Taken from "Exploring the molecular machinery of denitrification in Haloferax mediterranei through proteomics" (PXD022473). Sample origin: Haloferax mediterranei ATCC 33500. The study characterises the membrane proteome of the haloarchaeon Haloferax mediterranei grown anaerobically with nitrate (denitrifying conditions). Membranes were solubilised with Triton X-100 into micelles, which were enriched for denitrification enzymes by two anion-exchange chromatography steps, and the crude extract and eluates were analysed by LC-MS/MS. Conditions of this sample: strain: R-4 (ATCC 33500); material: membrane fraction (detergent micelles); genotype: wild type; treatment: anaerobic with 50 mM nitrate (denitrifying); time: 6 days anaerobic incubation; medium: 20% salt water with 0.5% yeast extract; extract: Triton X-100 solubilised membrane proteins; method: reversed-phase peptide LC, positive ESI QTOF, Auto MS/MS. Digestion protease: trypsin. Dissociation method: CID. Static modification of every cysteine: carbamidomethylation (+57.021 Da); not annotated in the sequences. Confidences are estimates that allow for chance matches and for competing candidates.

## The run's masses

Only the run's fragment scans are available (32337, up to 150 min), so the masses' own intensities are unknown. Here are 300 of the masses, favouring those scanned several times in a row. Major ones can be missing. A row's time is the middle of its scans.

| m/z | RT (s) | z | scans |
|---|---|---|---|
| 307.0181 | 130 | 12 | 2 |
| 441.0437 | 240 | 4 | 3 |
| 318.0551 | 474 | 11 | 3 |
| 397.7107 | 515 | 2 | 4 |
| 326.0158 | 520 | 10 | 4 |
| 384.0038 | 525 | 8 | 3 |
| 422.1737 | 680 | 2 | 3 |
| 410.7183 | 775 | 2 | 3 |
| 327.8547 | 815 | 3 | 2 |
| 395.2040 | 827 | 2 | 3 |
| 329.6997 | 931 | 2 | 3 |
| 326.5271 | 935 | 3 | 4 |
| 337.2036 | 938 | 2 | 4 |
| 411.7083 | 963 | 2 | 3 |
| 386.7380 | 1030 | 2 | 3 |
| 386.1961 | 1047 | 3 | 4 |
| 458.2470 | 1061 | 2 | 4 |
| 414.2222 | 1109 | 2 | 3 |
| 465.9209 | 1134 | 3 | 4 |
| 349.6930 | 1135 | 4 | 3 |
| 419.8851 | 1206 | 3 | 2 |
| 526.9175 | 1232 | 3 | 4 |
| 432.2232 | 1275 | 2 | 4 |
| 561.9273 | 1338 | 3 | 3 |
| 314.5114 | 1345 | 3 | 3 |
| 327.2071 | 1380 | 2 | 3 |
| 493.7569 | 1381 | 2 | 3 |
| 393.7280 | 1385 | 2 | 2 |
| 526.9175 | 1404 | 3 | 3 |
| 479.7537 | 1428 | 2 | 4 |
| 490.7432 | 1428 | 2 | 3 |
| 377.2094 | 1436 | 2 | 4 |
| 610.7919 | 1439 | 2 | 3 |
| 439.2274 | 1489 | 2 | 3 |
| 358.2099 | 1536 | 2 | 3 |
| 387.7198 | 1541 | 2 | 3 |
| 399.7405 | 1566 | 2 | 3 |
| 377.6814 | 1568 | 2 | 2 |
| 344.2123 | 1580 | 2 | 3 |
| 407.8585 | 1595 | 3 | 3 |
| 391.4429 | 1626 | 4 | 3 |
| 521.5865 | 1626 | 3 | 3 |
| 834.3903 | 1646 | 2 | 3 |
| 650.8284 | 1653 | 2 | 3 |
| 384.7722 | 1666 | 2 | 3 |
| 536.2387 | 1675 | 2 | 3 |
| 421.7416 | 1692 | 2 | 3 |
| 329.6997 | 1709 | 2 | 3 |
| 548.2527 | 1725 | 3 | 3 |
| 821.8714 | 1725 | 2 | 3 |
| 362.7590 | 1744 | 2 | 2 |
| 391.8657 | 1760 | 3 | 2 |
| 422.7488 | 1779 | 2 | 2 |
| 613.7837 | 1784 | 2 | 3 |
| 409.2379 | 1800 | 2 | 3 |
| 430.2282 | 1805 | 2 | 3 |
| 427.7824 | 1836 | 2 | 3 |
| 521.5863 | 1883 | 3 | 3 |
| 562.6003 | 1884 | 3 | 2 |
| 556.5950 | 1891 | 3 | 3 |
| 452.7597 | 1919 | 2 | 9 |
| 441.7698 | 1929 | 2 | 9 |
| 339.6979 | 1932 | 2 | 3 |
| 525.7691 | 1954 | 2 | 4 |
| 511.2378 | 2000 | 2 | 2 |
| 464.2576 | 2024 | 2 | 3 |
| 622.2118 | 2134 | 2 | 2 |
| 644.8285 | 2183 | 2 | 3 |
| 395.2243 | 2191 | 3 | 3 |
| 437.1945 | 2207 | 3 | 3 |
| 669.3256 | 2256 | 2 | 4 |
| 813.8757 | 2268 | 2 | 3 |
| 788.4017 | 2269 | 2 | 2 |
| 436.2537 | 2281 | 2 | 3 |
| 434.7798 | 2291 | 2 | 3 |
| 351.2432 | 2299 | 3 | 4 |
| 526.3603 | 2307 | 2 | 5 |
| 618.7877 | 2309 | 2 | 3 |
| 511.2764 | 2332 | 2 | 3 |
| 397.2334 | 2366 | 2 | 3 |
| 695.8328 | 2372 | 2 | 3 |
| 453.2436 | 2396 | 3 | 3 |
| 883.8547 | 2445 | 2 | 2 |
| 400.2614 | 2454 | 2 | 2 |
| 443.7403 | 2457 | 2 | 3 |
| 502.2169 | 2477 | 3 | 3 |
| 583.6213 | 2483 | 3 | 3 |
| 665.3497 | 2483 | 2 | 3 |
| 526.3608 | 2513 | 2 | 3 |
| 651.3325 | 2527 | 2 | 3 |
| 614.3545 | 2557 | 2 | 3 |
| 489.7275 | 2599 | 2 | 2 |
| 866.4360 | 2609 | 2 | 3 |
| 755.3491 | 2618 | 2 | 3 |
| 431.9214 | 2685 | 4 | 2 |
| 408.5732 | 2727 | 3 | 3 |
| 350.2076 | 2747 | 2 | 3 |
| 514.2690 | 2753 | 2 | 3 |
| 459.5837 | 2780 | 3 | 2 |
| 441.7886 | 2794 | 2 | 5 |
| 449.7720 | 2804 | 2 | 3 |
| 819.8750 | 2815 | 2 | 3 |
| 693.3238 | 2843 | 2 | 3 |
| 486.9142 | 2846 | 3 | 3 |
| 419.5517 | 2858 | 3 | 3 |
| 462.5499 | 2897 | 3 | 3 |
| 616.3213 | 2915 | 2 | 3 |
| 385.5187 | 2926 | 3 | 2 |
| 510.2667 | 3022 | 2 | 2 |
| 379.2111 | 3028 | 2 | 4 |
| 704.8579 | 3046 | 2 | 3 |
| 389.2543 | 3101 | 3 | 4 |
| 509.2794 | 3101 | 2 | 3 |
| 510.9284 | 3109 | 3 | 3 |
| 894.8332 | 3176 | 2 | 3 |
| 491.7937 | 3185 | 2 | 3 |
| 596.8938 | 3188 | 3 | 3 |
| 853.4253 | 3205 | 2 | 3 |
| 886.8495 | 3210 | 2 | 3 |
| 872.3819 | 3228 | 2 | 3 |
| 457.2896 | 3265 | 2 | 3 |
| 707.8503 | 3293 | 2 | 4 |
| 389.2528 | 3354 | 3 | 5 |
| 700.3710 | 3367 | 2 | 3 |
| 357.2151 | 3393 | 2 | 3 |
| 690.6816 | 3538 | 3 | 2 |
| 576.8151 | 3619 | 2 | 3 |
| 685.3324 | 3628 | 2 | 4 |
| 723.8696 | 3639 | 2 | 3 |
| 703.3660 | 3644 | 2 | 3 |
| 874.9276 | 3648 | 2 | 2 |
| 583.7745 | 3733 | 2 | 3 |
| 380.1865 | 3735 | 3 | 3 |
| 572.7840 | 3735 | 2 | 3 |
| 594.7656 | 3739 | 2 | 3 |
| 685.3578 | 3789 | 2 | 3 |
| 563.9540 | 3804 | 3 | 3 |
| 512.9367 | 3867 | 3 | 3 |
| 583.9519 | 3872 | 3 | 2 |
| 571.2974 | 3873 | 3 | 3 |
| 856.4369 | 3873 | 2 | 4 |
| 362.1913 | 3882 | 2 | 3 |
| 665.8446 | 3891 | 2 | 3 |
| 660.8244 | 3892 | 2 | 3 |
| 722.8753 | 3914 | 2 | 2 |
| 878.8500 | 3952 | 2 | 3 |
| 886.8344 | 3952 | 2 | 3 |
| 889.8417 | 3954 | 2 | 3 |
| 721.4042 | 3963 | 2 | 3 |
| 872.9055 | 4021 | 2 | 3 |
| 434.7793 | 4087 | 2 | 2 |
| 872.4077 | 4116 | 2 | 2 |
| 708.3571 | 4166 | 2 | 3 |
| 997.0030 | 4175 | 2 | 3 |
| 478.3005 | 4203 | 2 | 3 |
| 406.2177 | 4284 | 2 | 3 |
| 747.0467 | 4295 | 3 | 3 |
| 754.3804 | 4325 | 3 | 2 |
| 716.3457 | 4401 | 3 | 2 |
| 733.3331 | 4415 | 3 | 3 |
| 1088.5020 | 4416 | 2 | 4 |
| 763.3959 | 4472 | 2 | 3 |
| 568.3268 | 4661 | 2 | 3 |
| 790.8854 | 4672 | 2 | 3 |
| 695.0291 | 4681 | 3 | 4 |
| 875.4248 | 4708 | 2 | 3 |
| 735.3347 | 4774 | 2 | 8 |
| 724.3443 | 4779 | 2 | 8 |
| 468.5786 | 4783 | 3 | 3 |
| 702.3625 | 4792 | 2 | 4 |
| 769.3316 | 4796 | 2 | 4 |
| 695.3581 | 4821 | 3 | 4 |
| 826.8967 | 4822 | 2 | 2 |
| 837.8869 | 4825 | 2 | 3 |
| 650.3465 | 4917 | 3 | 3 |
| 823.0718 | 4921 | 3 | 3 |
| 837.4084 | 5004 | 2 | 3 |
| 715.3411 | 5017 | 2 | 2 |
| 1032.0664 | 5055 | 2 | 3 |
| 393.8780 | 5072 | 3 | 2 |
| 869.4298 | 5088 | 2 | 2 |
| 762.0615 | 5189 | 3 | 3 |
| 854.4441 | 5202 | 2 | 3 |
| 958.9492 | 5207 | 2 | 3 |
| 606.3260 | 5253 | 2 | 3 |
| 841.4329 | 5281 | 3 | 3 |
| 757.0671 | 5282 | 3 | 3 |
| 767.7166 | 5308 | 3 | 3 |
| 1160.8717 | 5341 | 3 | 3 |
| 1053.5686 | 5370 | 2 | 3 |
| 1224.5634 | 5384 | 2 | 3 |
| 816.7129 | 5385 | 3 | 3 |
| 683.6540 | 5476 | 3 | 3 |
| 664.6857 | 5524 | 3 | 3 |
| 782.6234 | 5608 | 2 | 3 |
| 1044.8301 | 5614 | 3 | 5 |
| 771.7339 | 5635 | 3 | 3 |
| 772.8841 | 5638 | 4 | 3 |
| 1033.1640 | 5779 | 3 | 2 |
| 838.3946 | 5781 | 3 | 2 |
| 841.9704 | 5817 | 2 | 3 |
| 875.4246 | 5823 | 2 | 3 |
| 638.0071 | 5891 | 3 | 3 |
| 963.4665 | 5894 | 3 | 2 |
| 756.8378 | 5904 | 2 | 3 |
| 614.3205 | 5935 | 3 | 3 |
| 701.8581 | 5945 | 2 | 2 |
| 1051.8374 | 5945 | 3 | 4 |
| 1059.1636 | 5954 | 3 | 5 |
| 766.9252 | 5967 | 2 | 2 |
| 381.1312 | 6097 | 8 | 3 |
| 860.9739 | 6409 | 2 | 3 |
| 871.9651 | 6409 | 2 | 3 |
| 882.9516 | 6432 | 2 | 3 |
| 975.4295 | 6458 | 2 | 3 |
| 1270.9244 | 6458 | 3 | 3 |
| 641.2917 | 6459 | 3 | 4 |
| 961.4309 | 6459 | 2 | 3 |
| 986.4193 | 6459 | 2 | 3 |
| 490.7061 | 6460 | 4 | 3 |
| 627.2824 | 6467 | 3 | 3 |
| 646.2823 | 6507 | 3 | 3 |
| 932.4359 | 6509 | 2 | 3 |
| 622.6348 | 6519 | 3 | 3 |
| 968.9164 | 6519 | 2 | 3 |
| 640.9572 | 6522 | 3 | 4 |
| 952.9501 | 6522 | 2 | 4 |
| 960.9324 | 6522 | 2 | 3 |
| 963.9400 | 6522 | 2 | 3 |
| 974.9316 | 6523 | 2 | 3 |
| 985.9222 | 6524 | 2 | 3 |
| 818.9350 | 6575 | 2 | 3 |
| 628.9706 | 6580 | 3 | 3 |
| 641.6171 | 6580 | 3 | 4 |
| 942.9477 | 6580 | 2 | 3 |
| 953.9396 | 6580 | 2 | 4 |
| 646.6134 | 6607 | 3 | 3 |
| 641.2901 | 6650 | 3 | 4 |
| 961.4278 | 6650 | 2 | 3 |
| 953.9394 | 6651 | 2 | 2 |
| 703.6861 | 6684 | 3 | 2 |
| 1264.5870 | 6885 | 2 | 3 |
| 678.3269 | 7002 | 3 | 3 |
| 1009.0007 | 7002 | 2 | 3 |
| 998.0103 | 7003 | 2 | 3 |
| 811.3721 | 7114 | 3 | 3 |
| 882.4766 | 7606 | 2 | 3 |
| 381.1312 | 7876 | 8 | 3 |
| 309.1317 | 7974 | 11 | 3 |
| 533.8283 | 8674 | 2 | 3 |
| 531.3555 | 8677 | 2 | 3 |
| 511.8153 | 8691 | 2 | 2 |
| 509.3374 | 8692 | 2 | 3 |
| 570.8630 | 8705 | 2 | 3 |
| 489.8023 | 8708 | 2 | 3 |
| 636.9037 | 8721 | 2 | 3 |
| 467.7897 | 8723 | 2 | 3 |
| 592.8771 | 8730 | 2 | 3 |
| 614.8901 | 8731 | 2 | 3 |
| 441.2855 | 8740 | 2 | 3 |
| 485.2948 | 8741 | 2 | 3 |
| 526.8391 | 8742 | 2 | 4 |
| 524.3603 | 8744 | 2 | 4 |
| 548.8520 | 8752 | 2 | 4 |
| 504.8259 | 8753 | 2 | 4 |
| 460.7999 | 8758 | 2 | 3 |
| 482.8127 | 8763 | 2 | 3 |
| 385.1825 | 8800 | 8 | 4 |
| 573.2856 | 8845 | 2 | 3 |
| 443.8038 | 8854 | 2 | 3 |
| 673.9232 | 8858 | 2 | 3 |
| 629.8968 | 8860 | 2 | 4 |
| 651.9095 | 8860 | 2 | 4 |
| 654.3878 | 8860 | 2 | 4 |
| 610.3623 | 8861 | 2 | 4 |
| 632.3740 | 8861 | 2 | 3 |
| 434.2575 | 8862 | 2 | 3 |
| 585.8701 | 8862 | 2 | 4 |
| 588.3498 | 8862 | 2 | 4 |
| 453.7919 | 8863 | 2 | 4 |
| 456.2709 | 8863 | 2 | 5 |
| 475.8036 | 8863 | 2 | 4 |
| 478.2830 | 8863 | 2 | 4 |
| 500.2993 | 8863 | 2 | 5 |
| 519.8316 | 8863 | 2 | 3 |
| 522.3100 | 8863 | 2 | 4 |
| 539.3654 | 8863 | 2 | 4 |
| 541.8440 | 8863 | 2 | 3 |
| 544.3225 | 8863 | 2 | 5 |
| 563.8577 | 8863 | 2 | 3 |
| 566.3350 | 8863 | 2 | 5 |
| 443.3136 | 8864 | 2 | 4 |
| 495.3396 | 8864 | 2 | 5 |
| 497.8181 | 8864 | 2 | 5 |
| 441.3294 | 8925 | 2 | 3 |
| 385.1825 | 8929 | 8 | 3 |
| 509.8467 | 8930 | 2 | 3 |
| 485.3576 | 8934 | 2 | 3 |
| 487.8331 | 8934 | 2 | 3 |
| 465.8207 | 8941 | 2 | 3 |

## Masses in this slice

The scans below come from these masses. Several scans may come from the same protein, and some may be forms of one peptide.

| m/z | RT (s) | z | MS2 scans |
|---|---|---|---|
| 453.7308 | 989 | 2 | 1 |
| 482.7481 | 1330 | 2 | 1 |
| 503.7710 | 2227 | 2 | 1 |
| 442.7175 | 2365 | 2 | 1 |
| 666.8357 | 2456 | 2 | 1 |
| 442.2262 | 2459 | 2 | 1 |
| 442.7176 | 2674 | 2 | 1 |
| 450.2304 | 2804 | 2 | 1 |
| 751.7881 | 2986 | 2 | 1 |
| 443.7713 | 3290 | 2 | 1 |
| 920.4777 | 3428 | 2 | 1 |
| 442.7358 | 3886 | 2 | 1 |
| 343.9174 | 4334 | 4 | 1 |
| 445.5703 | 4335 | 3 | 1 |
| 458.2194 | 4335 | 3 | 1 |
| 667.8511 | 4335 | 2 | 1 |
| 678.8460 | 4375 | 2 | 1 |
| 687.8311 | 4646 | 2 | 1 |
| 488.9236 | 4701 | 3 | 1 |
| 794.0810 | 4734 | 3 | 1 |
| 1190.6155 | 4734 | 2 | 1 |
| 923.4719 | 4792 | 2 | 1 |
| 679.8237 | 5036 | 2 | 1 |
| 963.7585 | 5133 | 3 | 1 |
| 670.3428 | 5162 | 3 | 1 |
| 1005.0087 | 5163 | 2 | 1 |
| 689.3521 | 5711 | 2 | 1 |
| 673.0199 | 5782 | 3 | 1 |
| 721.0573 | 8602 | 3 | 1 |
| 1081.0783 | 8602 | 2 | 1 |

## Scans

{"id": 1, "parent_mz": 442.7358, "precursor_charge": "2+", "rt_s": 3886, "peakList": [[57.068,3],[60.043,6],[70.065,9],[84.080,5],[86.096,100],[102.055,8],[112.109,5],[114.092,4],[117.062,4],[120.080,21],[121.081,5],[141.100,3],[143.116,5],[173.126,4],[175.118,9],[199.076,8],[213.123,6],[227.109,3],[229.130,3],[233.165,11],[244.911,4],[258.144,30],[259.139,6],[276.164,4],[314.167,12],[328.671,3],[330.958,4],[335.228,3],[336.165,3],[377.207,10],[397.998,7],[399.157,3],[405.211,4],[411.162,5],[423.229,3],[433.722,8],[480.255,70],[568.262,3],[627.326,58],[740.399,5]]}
What it could be: {"SGLFGFTR": "99%"}
Annotation: imm S at 60.043; imm L/I at 86.096; imm F at 120.080; y1 at 175.118; b3 at 258.144; y2-NH3 at 259.139; y2 at 276.164; y5++ at 314.167; b4 at 405.211; y3 at 423.229; p-H2O++ at 433.722; y4 at 480.255; y5 at 627.326; y6 at 740.399

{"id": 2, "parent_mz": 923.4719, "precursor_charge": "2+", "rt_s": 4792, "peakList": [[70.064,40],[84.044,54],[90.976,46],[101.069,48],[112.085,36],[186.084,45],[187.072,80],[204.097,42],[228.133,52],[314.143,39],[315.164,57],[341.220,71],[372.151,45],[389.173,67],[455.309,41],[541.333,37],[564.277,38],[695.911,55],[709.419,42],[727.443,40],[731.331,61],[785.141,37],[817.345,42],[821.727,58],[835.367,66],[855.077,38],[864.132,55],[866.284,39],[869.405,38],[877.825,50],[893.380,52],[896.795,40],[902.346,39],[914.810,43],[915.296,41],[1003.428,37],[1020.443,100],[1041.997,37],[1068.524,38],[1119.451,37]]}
What it could be: {"LINISSVVGQQGNFGQAN": "90%"}
Annotation: imm Q-NH3 at 84.044; imm Q at 101.069; y2-NH3 at 187.072; y2 at 204.097; y3-H2O at 314.143; internal NIS at 315.164; b3 at 341.220; y4-NH3 at 372.151; y4 at 389.173; b5 at 541.333; b7-H2O at 709.419; b7 at 727.443; y8 at 835.367; y10-NH3 at 1003.428; y10 at 1020.443

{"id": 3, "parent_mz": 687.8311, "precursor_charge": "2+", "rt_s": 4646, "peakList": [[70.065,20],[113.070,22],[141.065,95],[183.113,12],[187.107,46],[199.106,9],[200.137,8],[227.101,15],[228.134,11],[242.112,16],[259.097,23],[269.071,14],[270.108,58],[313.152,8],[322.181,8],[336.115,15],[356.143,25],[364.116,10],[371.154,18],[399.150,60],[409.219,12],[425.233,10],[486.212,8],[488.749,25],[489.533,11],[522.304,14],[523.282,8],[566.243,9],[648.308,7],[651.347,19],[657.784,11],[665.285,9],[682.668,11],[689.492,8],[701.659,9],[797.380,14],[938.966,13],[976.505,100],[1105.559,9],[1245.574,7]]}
What it could be: {"[+43.0058]-PEEPDIELSFR": "85%"}
Annotation: imm P at 70.065; a1 at 113.070; b1 at 141.065; internal EP-CO at 199.106; internal EP at 227.101; a2 at 242.112; b2 at 270.108; internal EEP at 356.143; a3 at 371.154; b3 at 399.150; y3 at 409.219; y4 at 522.304; y5 at 651.347; y8 at 976.505; y9 at 1105.559

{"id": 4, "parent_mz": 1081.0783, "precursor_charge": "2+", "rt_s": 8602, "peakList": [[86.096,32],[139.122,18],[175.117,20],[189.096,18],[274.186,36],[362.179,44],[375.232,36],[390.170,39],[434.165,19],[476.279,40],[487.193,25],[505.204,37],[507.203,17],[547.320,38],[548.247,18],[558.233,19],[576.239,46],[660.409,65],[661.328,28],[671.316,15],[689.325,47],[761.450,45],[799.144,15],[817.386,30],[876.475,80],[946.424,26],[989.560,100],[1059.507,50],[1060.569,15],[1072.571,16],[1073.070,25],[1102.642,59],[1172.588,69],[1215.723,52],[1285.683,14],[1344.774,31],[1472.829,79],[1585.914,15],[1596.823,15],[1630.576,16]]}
What it could be: {"AGGGFDAIQELIIDTIATTVR": "99%"}
Annotation: imm L/I at 86.096; y1 at 175.117; y2 at 274.186; a5 at 362.179; y3 at 375.232; b5 at 390.170; y4 at 476.279; b6-H2O at 487.193; b6 at 505.204; y5 at 547.320; a7 at 548.247; b7-H2O at 558.233; b7 at 576.239; y6 at 660.409; a8 at 661.328; b8-H2O at 671.316; b8 at 689.325; y7 at 761.450; b9 at 817.386; y8 at 876.475; b10 at 946.424; y9 at 989.560; b11 at 1059.507; p-NH3++ at 1072.571; p-NH3++ M+1 at 1073.070; y10 at 1102.642; b12 at 1172.588; y11 at 1215.723; b13 at 1285.683; y12 at 1344.774; y13 at 1472.829; y14 at 1585.914; b16-H2O at 1596.823

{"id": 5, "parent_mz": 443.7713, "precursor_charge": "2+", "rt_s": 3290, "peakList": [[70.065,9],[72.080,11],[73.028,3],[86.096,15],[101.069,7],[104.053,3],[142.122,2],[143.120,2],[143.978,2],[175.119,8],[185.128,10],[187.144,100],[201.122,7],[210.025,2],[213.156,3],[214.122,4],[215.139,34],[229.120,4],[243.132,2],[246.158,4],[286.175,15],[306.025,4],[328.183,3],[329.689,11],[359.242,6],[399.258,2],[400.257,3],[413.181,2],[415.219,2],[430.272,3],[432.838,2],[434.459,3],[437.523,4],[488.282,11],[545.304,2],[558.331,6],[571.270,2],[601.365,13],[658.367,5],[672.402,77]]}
What it could be: {"TIALELAR": "75%", "TLALELAR": "25%"}
The sequence fits with Ile and with Leu.
Annotation (first sequence): imm L/I at 86.096; y1 at 175.119; internal IA at 185.128; a2 at 187.144; b2 at 215.139; internal LE at 243.132; y2 at 246.158; b3 at 286.175; y3 at 359.242; b4 at 399.258; y4 at 488.282; y5 at 601.365; y6 at 672.402

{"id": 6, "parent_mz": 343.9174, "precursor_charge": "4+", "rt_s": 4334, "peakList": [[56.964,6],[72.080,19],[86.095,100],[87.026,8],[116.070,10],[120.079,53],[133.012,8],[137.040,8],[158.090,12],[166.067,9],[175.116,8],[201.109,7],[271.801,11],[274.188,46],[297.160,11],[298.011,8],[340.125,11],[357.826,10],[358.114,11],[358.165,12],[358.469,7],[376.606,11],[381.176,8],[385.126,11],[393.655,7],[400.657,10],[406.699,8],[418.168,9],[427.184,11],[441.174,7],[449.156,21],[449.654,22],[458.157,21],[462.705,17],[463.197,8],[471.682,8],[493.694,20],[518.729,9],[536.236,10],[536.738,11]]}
What it could be: unknown

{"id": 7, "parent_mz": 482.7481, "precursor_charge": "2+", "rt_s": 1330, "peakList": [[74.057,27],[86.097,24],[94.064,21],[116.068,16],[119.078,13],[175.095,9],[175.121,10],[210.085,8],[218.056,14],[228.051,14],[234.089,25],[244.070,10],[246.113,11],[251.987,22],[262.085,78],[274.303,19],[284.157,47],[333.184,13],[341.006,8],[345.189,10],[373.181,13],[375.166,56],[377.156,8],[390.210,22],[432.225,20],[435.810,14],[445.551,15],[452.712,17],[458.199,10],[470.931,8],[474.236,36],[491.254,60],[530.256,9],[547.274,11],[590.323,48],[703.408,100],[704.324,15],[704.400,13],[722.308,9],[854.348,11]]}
What it could be: {"TCLVTGASR": "99%"}
Annotation: imm L/I at 86.097; y1 at 175.121; a2 at 234.089; b2-H2O at 244.070; b2 at 262.085; y3 at 333.184; y4-NH3 at 373.181; b3 at 375.166; y4 at 390.210; y8++ at 432.225; b4 at 474.236; y5 at 491.254; y6 at 590.323; y7 at 703.408

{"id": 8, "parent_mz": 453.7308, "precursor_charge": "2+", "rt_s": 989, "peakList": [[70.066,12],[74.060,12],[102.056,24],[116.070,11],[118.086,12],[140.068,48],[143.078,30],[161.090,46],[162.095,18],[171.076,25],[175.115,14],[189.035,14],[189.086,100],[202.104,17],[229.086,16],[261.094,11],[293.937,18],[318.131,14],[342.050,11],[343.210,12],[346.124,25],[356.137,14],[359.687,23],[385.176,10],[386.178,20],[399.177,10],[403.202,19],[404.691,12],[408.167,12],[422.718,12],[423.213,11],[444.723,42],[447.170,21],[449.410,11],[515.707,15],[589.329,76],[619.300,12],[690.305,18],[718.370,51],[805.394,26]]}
What it could be: {"TSEEVSRV": "99%"}
Annotation: a1 at 74.060; imm E at 102.056; y1 at 118.086; a2 at 161.090; b2-H2O at 171.076; b2 at 189.086; b3 at 318.131; y3-H2O at 343.210; internal SEE at 346.124; y6++ at 359.687; b7-H2O++ at 386.178; y7++ at 403.202; p-H2O++ at 444.723; b4 at 447.170; y5 at 589.329; y6 at 718.370; y7 at 805.394

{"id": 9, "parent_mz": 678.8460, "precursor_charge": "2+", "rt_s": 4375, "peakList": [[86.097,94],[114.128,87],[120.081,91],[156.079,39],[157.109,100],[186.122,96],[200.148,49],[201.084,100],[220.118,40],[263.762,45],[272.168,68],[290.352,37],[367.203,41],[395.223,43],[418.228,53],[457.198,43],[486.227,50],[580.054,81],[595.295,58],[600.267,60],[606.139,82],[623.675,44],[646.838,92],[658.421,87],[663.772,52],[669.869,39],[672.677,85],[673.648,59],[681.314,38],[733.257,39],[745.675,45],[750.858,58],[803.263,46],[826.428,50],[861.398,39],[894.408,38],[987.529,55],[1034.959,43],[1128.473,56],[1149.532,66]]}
What it could be: no peptide assigned

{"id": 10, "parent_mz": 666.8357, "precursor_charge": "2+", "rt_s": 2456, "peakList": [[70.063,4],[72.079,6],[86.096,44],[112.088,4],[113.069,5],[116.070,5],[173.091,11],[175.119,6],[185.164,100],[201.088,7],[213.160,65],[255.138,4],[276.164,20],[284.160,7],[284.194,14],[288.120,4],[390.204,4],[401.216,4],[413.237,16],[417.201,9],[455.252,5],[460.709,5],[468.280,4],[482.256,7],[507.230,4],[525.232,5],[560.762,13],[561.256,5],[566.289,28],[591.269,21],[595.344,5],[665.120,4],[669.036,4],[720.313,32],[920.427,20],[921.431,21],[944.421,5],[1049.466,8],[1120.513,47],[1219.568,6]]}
What it could be: {"IVAESLEDAETR": "99%"}
Annotation: imm V at 72.079; imm L/I at 86.096; internal AE-CO at 173.091; y1 at 175.119; a2 at 185.164; internal AE at 201.088; b2 at 213.160; y2 at 276.164; b3 at 284.194; internal AES at 288.120; b4 at 413.237; y7++ at 417.201; y8++ at 460.709; b5-H2O at 482.256; y9++ at 525.232; y10++ at 560.762; y5 at 591.269; b6-H2O at 595.344; y6 at 720.313; y8 at 920.427; y8 M+1 at 921.431; y9 at 1049.466; y10 at 1120.513; y11 at 1219.568

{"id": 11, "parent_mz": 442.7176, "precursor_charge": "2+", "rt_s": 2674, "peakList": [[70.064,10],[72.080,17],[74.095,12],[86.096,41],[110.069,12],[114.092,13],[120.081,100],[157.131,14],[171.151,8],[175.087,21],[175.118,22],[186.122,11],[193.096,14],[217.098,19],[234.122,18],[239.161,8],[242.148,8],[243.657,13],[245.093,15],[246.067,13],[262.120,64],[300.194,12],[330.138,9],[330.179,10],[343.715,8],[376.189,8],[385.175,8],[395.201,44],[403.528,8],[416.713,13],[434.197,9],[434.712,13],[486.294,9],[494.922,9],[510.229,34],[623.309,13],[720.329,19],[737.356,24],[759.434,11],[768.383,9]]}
What it could be: {"FNIN[+0.9840]GYR": "99%"}
Annotation: imm L/I at 86.096; imm F at 120.081; y1 at 175.118; a2 at 234.122; b2-NH3 at 245.093; b2 at 262.120; y3 at 395.201; p-NH3++ at 434.197; y4 at 510.229; y5 at 623.309; y6-NH3 at 720.329; y6 at 737.356

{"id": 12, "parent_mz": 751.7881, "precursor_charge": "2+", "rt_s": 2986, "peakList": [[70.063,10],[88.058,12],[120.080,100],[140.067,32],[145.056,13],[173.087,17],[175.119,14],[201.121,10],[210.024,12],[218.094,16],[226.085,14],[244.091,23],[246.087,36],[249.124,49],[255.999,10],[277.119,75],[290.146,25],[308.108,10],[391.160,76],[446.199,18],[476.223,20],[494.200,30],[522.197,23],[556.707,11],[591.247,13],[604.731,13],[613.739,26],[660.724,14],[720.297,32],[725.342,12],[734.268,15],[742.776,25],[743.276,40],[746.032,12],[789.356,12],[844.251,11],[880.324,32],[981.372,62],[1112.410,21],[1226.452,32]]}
What it could be: {"FENMTCEDWDR": "99%"}
Annotation: imm F at 120.080; y1 at 175.119; internal EN at 244.091; a2 at 249.124; b2 at 277.119; y2 at 290.146; b3 at 391.160; y3 at 476.223; b4 at 522.197; y8++ at 556.707; y4 at 591.247; y9-H2O++ at 604.731; y9++ at 613.739; y5 at 720.297; p-H2O++ at 742.776; p-NH3++ at 743.276; y6 at 880.324; y7 at 981.372; y8 at 1112.410; y9 at 1226.452

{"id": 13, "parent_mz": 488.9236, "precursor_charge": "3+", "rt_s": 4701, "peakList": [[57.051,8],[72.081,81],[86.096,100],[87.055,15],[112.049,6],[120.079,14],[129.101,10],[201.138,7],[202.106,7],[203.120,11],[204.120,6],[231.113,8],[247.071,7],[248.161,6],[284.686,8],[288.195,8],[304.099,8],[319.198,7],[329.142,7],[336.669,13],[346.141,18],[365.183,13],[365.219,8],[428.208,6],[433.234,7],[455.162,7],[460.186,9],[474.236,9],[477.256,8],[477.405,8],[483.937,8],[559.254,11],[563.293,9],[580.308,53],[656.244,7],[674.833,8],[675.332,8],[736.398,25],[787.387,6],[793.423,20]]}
What it could be: {"VMDVNLGGVFNATK": "99%"}
Annotation: imm V at 72.081; imm L/I at 86.096; imm N at 87.055; imm F at 120.079; y1-H2O at 129.101; a2 at 203.120; b2 at 231.113; y2 at 248.161; y3 at 319.198; internal DVN at 329.142; b3 at 346.141; y4 at 433.234; internal MDVN at 460.186; b5 at 559.254; y5-NH3 at 563.293; y5 at 580.308; y13-NH3++ at 674.833; y13-NH3++ M+1 at 675.332; y7 at 736.398; y8 at 793.423

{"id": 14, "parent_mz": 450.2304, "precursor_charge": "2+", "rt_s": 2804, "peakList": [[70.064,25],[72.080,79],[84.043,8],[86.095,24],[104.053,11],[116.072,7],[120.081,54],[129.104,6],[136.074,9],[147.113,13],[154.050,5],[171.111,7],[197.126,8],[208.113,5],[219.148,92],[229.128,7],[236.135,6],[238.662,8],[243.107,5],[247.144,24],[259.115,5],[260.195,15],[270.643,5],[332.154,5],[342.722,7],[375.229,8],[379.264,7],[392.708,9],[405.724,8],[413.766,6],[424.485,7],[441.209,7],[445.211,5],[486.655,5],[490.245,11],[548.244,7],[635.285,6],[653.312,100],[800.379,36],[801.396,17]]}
What it could be: {"VFYDDLK": "99%"}
Annotation: imm V at 72.080; imm L/I at 86.095; imm F at 120.081; imm Y at 136.074; y1 at 147.113; a2 at 219.148; b2 at 247.144; y2 at 260.195; y3 at 375.229; y4 at 490.245; y5 at 653.312; y6 at 800.379

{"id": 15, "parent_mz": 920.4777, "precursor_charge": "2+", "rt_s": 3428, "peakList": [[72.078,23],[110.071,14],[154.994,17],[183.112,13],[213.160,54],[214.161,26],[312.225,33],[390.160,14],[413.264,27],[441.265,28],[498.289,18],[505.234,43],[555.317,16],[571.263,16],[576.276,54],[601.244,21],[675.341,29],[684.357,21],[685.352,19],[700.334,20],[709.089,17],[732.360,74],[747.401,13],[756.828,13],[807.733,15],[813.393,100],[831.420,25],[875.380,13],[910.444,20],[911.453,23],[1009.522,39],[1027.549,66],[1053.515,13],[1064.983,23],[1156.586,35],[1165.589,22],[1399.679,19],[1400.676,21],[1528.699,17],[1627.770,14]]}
What it could be: {"VLVEGGEEPVVGVAGTGDR": "99%"}
Annotation: imm V at 72.078; b2 at 213.160; b3 at 312.225; b4 at 441.265; b5 at 498.289; y5 at 505.234; b6 at 555.317; y6 at 576.276; y7 at 675.341; b7 at 684.357; y15++ at 700.334; y8 at 732.360; b8 at 813.393; y9 at 831.420; b9 at 910.444; p-H2O++ at 911.453; b10 at 1009.522; y11 at 1027.549; y12 at 1156.586; b12 at 1165.589; y15 at 1399.679; y15 M+1 at 1400.676; y16 at 1528.699; y17 at 1627.770

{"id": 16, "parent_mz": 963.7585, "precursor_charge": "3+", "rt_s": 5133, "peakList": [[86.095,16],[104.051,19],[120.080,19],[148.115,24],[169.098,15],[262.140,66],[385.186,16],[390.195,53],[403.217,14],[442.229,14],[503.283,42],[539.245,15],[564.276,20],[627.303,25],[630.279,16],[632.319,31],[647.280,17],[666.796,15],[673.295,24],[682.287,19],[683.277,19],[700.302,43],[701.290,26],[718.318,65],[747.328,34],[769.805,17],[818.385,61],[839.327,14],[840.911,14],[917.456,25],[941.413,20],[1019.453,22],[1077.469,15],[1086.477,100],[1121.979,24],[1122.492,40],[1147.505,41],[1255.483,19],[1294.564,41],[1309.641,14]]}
What it could be: {"TTANCVAPGFTQTDMFDDVGEEIQDK": "90%"}
Annotation: imm L/I at 86.095; imm M at 104.051; imm F at 120.080; internal AP at 169.098; y2 at 262.140; y3 at 390.195; y4 at 503.283; y5 at 632.319; b6 at 647.280; b7-H2O at 700.302; b7-NH3 at 701.290; b7 at 718.318; y7 at 818.385; y8 at 917.456; b10 at 1019.453; y19-H2O++ at 1077.469; y19++ at 1086.477; y20++ at 1121.979; y10 at 1147.505; y11 at 1294.564

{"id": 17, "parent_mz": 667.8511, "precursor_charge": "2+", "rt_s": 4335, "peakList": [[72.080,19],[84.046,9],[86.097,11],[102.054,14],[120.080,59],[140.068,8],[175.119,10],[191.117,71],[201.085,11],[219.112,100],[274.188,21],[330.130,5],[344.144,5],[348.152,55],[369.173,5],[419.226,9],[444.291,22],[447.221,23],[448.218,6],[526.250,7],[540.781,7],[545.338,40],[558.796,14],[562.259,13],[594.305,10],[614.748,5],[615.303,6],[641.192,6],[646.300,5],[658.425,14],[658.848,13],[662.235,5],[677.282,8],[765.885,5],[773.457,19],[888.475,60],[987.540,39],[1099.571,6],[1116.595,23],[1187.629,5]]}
What it could be: {"FAEVDDITGIVR": "99%"}
Annotation: imm V at 72.080; imm L/I at 86.097; imm E at 102.054; imm F at 120.080; y1 at 175.119; a2 at 191.117; internal AE at 201.085; b2 at 219.112; y2 at 274.188; internal VDD at 330.130; internal EVD at 344.144; b3 at 348.152; a4 at 419.226; y4 at 444.291; b4 at 447.221; y5 at 545.338; y10++ at 558.796; b5 at 562.259; y6 at 658.425; p-H2O++ at 658.848; b6 at 677.282; y7 at 773.457; y8 at 888.475; y9 at 987.540; y10-NH3 at 1099.571; y10 at 1116.595; y11 at 1187.629

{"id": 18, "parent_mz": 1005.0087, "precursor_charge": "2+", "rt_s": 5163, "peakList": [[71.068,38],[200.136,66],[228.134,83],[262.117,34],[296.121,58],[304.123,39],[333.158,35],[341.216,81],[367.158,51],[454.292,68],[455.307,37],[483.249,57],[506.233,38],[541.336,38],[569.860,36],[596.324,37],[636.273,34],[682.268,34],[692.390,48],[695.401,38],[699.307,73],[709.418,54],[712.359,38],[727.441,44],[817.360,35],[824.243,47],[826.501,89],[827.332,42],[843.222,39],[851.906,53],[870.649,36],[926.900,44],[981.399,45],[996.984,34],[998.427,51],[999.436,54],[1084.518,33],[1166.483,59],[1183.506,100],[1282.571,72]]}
Relative to scan 2, the neutral mass is about 163.07 Da heavier. Recurring here: scan 2's b3, b5 and b7. Shifted by that mass: that scan's y8 to 998.427 (y9 here), y10 to 1183.506 (y11 here).
What it could be: {"LINISSVVGQQGNFGQANY": "90%"}
Annotation: internal IN-CO at 200.136; internal IN at 228.134; internal NF at 262.117; y2 at 296.121; b3 at 341.216; y3 at 367.158; b4 at 454.292; b5 at 541.336; y6-NH3 at 682.268; y6 at 699.307; b7-H2O at 709.418; b7 at 727.441; b8 at 826.501; y9-NH3 at 981.399; y9 at 998.427; y9 M+1 at 999.436; y11-NH3 at 1166.483; y11 at 1183.506; y12 at 1282.571

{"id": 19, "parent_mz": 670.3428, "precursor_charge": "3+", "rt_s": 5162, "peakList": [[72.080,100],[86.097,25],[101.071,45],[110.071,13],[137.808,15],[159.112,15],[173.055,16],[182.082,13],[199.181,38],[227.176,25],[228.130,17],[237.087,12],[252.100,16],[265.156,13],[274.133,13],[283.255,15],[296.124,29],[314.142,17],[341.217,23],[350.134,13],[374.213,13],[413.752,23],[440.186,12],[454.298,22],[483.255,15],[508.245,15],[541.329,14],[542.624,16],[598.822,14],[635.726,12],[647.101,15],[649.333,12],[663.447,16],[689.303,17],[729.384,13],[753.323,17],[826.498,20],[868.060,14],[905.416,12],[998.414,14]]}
Same neutral mass as scan 18, in a different charge state and at about the same time. Shared peaks include that scan's b3, b4, b5, b8, y2 and y9.
What it could be: {"LINISSVVGQQGNFGQANY": "90%"}
Annotation: imm V at 72.080; imm L/I at 86.097; imm Q at 101.071; y1 at 182.082; a2 at 199.181; b2 at 227.176; y2 at 296.124; internal GQQ at 314.142; b3 at 341.217; y3-NH3 at 350.134; b4 at 454.298; b5 at 541.329; b8 at 826.498; y9 at 998.414

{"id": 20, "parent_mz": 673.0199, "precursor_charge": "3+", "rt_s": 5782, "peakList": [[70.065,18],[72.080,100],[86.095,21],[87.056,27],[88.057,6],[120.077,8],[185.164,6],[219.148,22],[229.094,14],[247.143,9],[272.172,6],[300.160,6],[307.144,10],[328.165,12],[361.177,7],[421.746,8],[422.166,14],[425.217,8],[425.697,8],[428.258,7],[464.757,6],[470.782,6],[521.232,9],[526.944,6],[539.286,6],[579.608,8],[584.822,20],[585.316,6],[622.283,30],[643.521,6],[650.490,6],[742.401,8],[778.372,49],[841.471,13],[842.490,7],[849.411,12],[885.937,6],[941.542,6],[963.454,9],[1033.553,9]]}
What it could be: {"VFGPIDVLVNNAGVTVDCK": "99%"}
Annotation: imm P at 70.065; imm V at 72.080; imm L/I at 86.095; imm N at 87.056; imm F at 120.077; a2 at 219.148; internal NN at 229.094; b2 at 247.143; y2 at 307.144; y6++ at 361.177; y3 at 422.166; y8++ at 425.217; y4 at 521.232; y5 at 622.283; y7 at 778.372; b8 at 841.471; y8 at 849.411; y17++ at 885.937; y9 at 963.454

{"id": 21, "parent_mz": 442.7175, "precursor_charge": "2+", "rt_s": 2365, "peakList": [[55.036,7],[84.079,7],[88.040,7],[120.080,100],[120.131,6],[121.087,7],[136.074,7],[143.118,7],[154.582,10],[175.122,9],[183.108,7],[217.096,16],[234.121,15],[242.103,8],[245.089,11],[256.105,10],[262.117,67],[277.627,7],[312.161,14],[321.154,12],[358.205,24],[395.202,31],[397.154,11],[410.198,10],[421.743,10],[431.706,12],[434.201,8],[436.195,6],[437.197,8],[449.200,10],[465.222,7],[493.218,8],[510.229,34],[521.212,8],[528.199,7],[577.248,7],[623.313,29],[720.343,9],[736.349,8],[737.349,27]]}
Same precursor as scan 11, but 5 min earlier. Recurring here: scan 11's b2, y1, y3, y4, y5 and y6.
What it could be: {"FNIN[+0.9840]GYR": "99%"}
Annotation: imm F at 120.080; imm Y at 136.074; y1 at 175.122; a2 at 234.121; b2-NH3 at 245.089; b2 at 262.117; y5++ at 312.161; y2-NH3 at 321.154; y3 at 395.202; p-NH3++ at 434.201; internal IN[+0.9840]GY at 449.200; y4 at 510.229; y5 at 623.313; y6 at 737.349

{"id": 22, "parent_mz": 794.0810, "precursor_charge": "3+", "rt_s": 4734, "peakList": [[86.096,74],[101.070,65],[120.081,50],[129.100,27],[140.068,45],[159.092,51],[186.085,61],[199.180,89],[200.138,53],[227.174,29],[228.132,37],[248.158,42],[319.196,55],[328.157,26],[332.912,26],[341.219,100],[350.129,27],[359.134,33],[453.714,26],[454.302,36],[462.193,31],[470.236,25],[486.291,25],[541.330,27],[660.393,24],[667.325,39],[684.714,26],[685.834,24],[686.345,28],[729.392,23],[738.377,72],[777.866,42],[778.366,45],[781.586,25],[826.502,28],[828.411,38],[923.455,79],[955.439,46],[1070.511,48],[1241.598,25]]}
Relative to scan 19, the neutral mass is about 371.21 Da heavier. The peaks in common include scan 19's b2, b3, b4, b5 and b8.
What it could be: {"LINISSVVGQQGNFGQANYAATK": "99%"}
Annotation: imm L/I at 86.096; imm Q at 101.070; imm F at 120.081; y1-H2O at 129.100; internal GQ at 186.085; a2 at 199.180; internal IN-CO at 200.138; b2 at 227.174; internal IN at 228.132; y2 at 248.158; y3 at 319.196; b3 at 341.219; y9-NH3++ at 453.714; b4 at 454.302; b5 at 541.330; y7 at 738.377; y15++ at 777.866; y15++ M+1 at 778.366; b8 at 826.502; y9 at 923.455; y10 at 1070.511; y12 at 1241.598

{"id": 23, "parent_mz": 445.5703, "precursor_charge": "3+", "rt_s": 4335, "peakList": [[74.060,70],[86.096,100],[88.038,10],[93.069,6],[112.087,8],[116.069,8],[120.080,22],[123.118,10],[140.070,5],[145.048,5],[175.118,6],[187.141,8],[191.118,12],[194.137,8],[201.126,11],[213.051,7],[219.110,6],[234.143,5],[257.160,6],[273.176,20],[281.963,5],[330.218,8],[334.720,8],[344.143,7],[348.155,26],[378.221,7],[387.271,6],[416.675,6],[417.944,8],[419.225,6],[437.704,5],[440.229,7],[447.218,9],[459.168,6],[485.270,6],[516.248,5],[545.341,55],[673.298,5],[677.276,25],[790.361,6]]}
The same neutral mass as scan 17, in a different charge state and at about the same time. Recurring here: that scan's b2, b3, b4, b6, y1 and y5.
What it could be: {"FAEVDDITGIVR": "99%"}
Annotation: imm T at 74.060; imm L/I at 86.096; imm D at 88.038; imm R-NH3 at 112.087; imm F at 120.080; y1 at 175.118; a2 at 191.118; y3++ at 194.137; b2 at 219.110; y2-NH3 at 257.160; y5++ at 273.176; internal EVD at 344.143; b3 at 348.155; y7-H2O++ at 378.221; y3 at 387.271; a4 at 419.225; b4 at 447.218; internal EVDD at 459.168; y9-H2O++ at 485.270; y5 at 545.341; b6 at 677.276; b7 at 790.361

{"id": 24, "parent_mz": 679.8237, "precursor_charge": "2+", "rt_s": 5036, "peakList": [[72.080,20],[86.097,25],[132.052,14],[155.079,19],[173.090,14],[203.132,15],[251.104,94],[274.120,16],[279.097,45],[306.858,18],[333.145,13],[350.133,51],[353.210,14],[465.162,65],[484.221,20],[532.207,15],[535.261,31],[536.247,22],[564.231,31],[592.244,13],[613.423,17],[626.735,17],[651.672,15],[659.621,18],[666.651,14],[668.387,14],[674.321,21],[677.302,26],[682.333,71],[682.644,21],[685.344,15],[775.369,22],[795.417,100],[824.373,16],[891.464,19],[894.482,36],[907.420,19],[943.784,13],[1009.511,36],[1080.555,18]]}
What it could be: {"DYADVIFAGMTR": "99%"}
Annotation: imm V at 72.080; imm L/I at 86.097; a2 at 251.104; b2 at 279.097; b3 at 350.133; b4 at 465.162; y5 at 535.261; b5 at 564.231; b6 at 677.302; y6 at 682.333; y7 at 795.417; b7 at 824.373; y8 at 894.482; y9 at 1009.511; y10 at 1080.555

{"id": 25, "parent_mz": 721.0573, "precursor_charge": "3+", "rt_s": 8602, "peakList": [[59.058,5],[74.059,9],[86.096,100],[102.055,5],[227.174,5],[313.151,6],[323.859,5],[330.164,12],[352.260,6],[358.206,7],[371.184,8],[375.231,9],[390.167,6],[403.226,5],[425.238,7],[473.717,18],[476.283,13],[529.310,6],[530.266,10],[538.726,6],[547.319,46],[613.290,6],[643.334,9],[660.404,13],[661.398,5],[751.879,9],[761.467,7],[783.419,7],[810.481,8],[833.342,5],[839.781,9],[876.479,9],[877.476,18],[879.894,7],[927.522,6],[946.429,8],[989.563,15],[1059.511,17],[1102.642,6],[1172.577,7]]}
Same neutral mass as scan 4, in a different charge state and at about the same time. Shared peaks include that scan's b11, y3, y4, y5, y6, y8, y9 and y10.
What it could be: {"AGGGFDAIQELIIDTIATTVR": "90%"}
Annotation: imm T at 74.059; imm L/I at 86.096; imm E at 102.055; internal LI at 227.174; internal IDT at 330.164; y3-NH3 at 358.206; y3 at 375.231; y4 at 476.283; y5-H2O at 529.310; y5 at 547.319; y6 at 660.404; y8 at 876.479; b10 at 946.429; y9 at 989.563; b11 at 1059.511; y10 at 1102.642

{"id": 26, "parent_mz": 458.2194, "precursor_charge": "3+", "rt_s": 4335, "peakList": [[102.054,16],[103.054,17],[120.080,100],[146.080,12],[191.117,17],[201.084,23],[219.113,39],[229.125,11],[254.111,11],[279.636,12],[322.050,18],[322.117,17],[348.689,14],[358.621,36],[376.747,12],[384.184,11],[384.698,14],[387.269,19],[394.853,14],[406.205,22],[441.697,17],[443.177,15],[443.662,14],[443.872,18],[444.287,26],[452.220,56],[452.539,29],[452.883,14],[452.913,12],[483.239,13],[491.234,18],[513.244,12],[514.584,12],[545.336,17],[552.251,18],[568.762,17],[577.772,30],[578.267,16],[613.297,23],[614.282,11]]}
Relative to scan 23, the neutral mass is about 37.95 Da heavier. Recurring here: scan 23's b2, y3 and y5.
What it could be: {"FAEVDDITGIVR with a calcium ion in place of two protons (+37.947 Da) (unlocalised)": "90%"}
Annotation: imm E at 102.054; imm F at 120.080; a2 at 191.117; b2 at 219.113; y3 at 387.269; y7++ at 406.205; y4 at 444.287; p-H2O+++ at 452.220; p-NH3+++ at 452.539; y9++ at 513.244; y5 at 545.336; y10-H2O++ at 568.762; y10++ at 577.772; y11++ at 613.297

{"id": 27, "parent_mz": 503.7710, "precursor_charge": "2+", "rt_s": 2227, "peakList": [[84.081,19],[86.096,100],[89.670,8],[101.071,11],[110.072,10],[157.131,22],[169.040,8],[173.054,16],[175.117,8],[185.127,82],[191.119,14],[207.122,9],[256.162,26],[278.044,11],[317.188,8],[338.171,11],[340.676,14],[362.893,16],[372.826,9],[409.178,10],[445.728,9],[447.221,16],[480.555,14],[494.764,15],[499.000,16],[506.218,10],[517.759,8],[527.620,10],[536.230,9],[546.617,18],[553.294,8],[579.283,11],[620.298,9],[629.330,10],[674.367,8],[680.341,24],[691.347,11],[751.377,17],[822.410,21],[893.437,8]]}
What it could be: {"IAAATFDAAR": "99%"}
Annotation: imm L/I at 86.096; a2 at 157.131; y1 at 175.117; b2 at 185.127; b3 at 256.162; y3 at 317.188; y6++ at 340.676; y9++ at 447.221; p-H2O++ at 494.764; y5 at 579.283; y6 at 680.341; y7 at 751.377; y8 at 822.410; y9 at 893.437

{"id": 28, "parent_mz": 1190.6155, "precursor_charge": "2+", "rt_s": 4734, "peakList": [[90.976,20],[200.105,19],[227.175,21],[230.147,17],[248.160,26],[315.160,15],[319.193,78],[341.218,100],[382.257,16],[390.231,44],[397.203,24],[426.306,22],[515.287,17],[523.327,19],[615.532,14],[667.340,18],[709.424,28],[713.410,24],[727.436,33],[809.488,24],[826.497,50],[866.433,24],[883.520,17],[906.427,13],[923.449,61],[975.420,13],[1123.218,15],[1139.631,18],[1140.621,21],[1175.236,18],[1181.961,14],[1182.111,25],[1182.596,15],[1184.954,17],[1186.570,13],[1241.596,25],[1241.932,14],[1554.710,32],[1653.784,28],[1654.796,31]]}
Same neutral mass as scan 22, in a different charge state and at about the same time. Shared peaks include that scan's b2, b3, b8, y2, y3, y9 and y12.
What it could be: {"LINISSVVGQQGNFGQANYAATK": "99%"}
Annotation: b2 at 227.175; y2-H2O at 230.147; y2 at 248.160; y3 at 319.193; b3 at 341.218; y4 at 390.231; b5-H2O at 523.327; y6 at 667.340; b7-H2O at 709.424; b7 at 727.436; b8-NH3 at 809.488; b8 at 826.497; y8 at 866.433; b9 at 883.520; y9-NH3 at 906.427; y9 at 923.449; b11 at 1139.631; p-NH3++ at 1182.111; y12 at 1241.596; y15 at 1554.710; y16 at 1653.784; y16 M+1 at 1654.796

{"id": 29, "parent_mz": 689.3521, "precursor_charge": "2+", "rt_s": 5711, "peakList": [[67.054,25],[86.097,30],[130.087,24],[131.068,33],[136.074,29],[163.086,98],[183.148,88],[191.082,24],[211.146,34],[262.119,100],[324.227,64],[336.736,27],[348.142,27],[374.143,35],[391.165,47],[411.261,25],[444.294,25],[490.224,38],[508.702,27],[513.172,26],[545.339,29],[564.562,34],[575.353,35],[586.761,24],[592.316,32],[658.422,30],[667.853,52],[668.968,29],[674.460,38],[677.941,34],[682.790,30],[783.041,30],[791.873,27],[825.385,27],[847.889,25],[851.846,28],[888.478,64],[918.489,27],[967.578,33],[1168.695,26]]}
Against scan 23, the neutral mass is about 43.00 Da heavier. The peaks in common include scan 23's y5. Shifted by that mass: scan 23's b2 to 262.119, b3 to 391.165, b4 to 490.224.
What it could be: {"[+43.0058]-FAEVDDITGIVR": "90%"}
Annotation: imm L/I at 86.097; a1 at 163.086; b1 at 191.082; b2 at 262.119; b3 at 391.165; y4 at 444.294; b4 at 490.224; y5 at 545.339; y6 at 658.422; y8 at 888.478

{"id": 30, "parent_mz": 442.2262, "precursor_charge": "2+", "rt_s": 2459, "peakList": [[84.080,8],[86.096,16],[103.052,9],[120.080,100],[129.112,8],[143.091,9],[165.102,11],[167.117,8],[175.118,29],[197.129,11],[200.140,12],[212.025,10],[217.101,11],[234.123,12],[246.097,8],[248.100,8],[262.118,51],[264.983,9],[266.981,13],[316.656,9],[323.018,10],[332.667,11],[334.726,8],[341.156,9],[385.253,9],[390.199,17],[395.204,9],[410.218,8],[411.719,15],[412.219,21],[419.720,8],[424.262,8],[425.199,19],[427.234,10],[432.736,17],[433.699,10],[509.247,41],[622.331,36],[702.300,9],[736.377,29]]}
Relative to scan 21, this peptide measures about 0.98 Da lighter. Recurring here: that scan's b2, y1 and y3. Shifted by that mass: that scan's y4 to 509.247, y5 to 622.331, y6 to 736.377.
What it could be: {"FNINGYR": "99%"}
Annotation: imm L/I at 86.096; imm F at 120.080; imm R at 129.112; y1 at 175.118; a2 at 234.123; b2 at 262.118; y3 at 395.204; y4 at 509.247; y5 at 622.331; y6 at 736.377

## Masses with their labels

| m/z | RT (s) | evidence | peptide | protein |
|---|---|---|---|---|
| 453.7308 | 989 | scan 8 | TSEEVSRV | nhaC1 |
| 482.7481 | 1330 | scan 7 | TCLVTGASR | phaB2 |
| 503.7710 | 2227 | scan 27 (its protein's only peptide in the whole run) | IAAATFDAAR | Deacylase (I3R1R0) (rests on one peptide) |
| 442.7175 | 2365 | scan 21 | FNIN[+0.9840]GYR | nhaC1 |
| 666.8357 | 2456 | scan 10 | IVAESLEDAETR | Stress response protein (I3R1M0) |
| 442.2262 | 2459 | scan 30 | FNINGYR | nhaC1 |
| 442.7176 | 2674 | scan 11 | FNIN[+0.9840]GYR | nhaC1 |
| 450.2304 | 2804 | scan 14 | VFYDDLK | phaB2 |
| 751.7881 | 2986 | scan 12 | FENMTCEDWDR | phaB2 |
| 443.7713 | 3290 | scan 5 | TIALELAR (I or L uncertain) | phaB2 |
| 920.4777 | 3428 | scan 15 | VLVEGGEEPVVGVAGTGDR | Stress response protein (I3R1M0) |
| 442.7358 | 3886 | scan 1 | SGLFGFTR | phaB2 |
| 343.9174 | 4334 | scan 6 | unlabelled | - |
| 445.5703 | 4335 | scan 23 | FAEVDDITGIVR | phaB2 |
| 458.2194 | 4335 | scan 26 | FAEVDDITGIVR plus a calcium ion in place of two protons (+37.947 Da), site not determined | phaB2 |
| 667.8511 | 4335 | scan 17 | FAEVDDITGIVR | phaB2 |
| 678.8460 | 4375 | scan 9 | unlabelled | - |
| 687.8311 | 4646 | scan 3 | [+43.0058]-PEEPDIELSFR | nhaC1 |
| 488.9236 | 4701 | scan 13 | VMDVNLGGVFNATK | phaB2 |
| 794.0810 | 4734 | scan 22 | LINISSVVGQQGNFGQANYAATK | phaB2 |
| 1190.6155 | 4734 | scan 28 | LINISSVVGQQGNFGQANYAATK | phaB2 |
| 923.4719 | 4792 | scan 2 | LINISSVVGQQGNFGQAN | phaB2 |
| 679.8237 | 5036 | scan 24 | DYADVIFAGMTR | nhaC1 |
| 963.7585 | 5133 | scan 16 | TTANCVAPGFTQTDMFDDVGEEIQDK | phaB2 |
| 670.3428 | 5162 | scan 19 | LINISSVVGQQGNFGQANY | phaB2 |
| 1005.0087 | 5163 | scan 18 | LINISSVVGQQGNFGQANY | phaB2 |
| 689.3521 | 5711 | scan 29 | [+43.0058]-FAEVDDITGIVR | phaB2 |
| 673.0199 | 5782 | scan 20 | VFGPIDVLVNNAGVTVDCK | phaB2 |
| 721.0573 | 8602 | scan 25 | AGGGFDAIQELIIDTIATTVR | nhaC1 |
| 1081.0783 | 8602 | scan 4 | AGGGFDAIQELIIDTIATTVR | nhaC1 |

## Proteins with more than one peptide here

- Scans 1, 2, 5, 7, 12, 13, 14, 16, 17, 18, 19, 20, 22, 23, 26, 28 and 29: 12 peptides of 3-ketoacyl-ACP reductase (phaB2, I3R9Y8). These scans cover residues 8-16, 81-131, 138-176, 179-204 and 214-225 of its 248 residues.
- Scans 3, 4, 8, 11, 21, 24, 25 and 30: 5 peptides of Na+/H+ antiporter (nhaC1, I3R4L8). These scans cover residues 2-12, 65-76, 362-382, 420-426 and 509-516 of its 516 residues.
- Scans 10 and 15: 2 peptides of Stress response protein (HFX_0394, I3R1M0). These scans cover residues 41-71 of its 149 residues.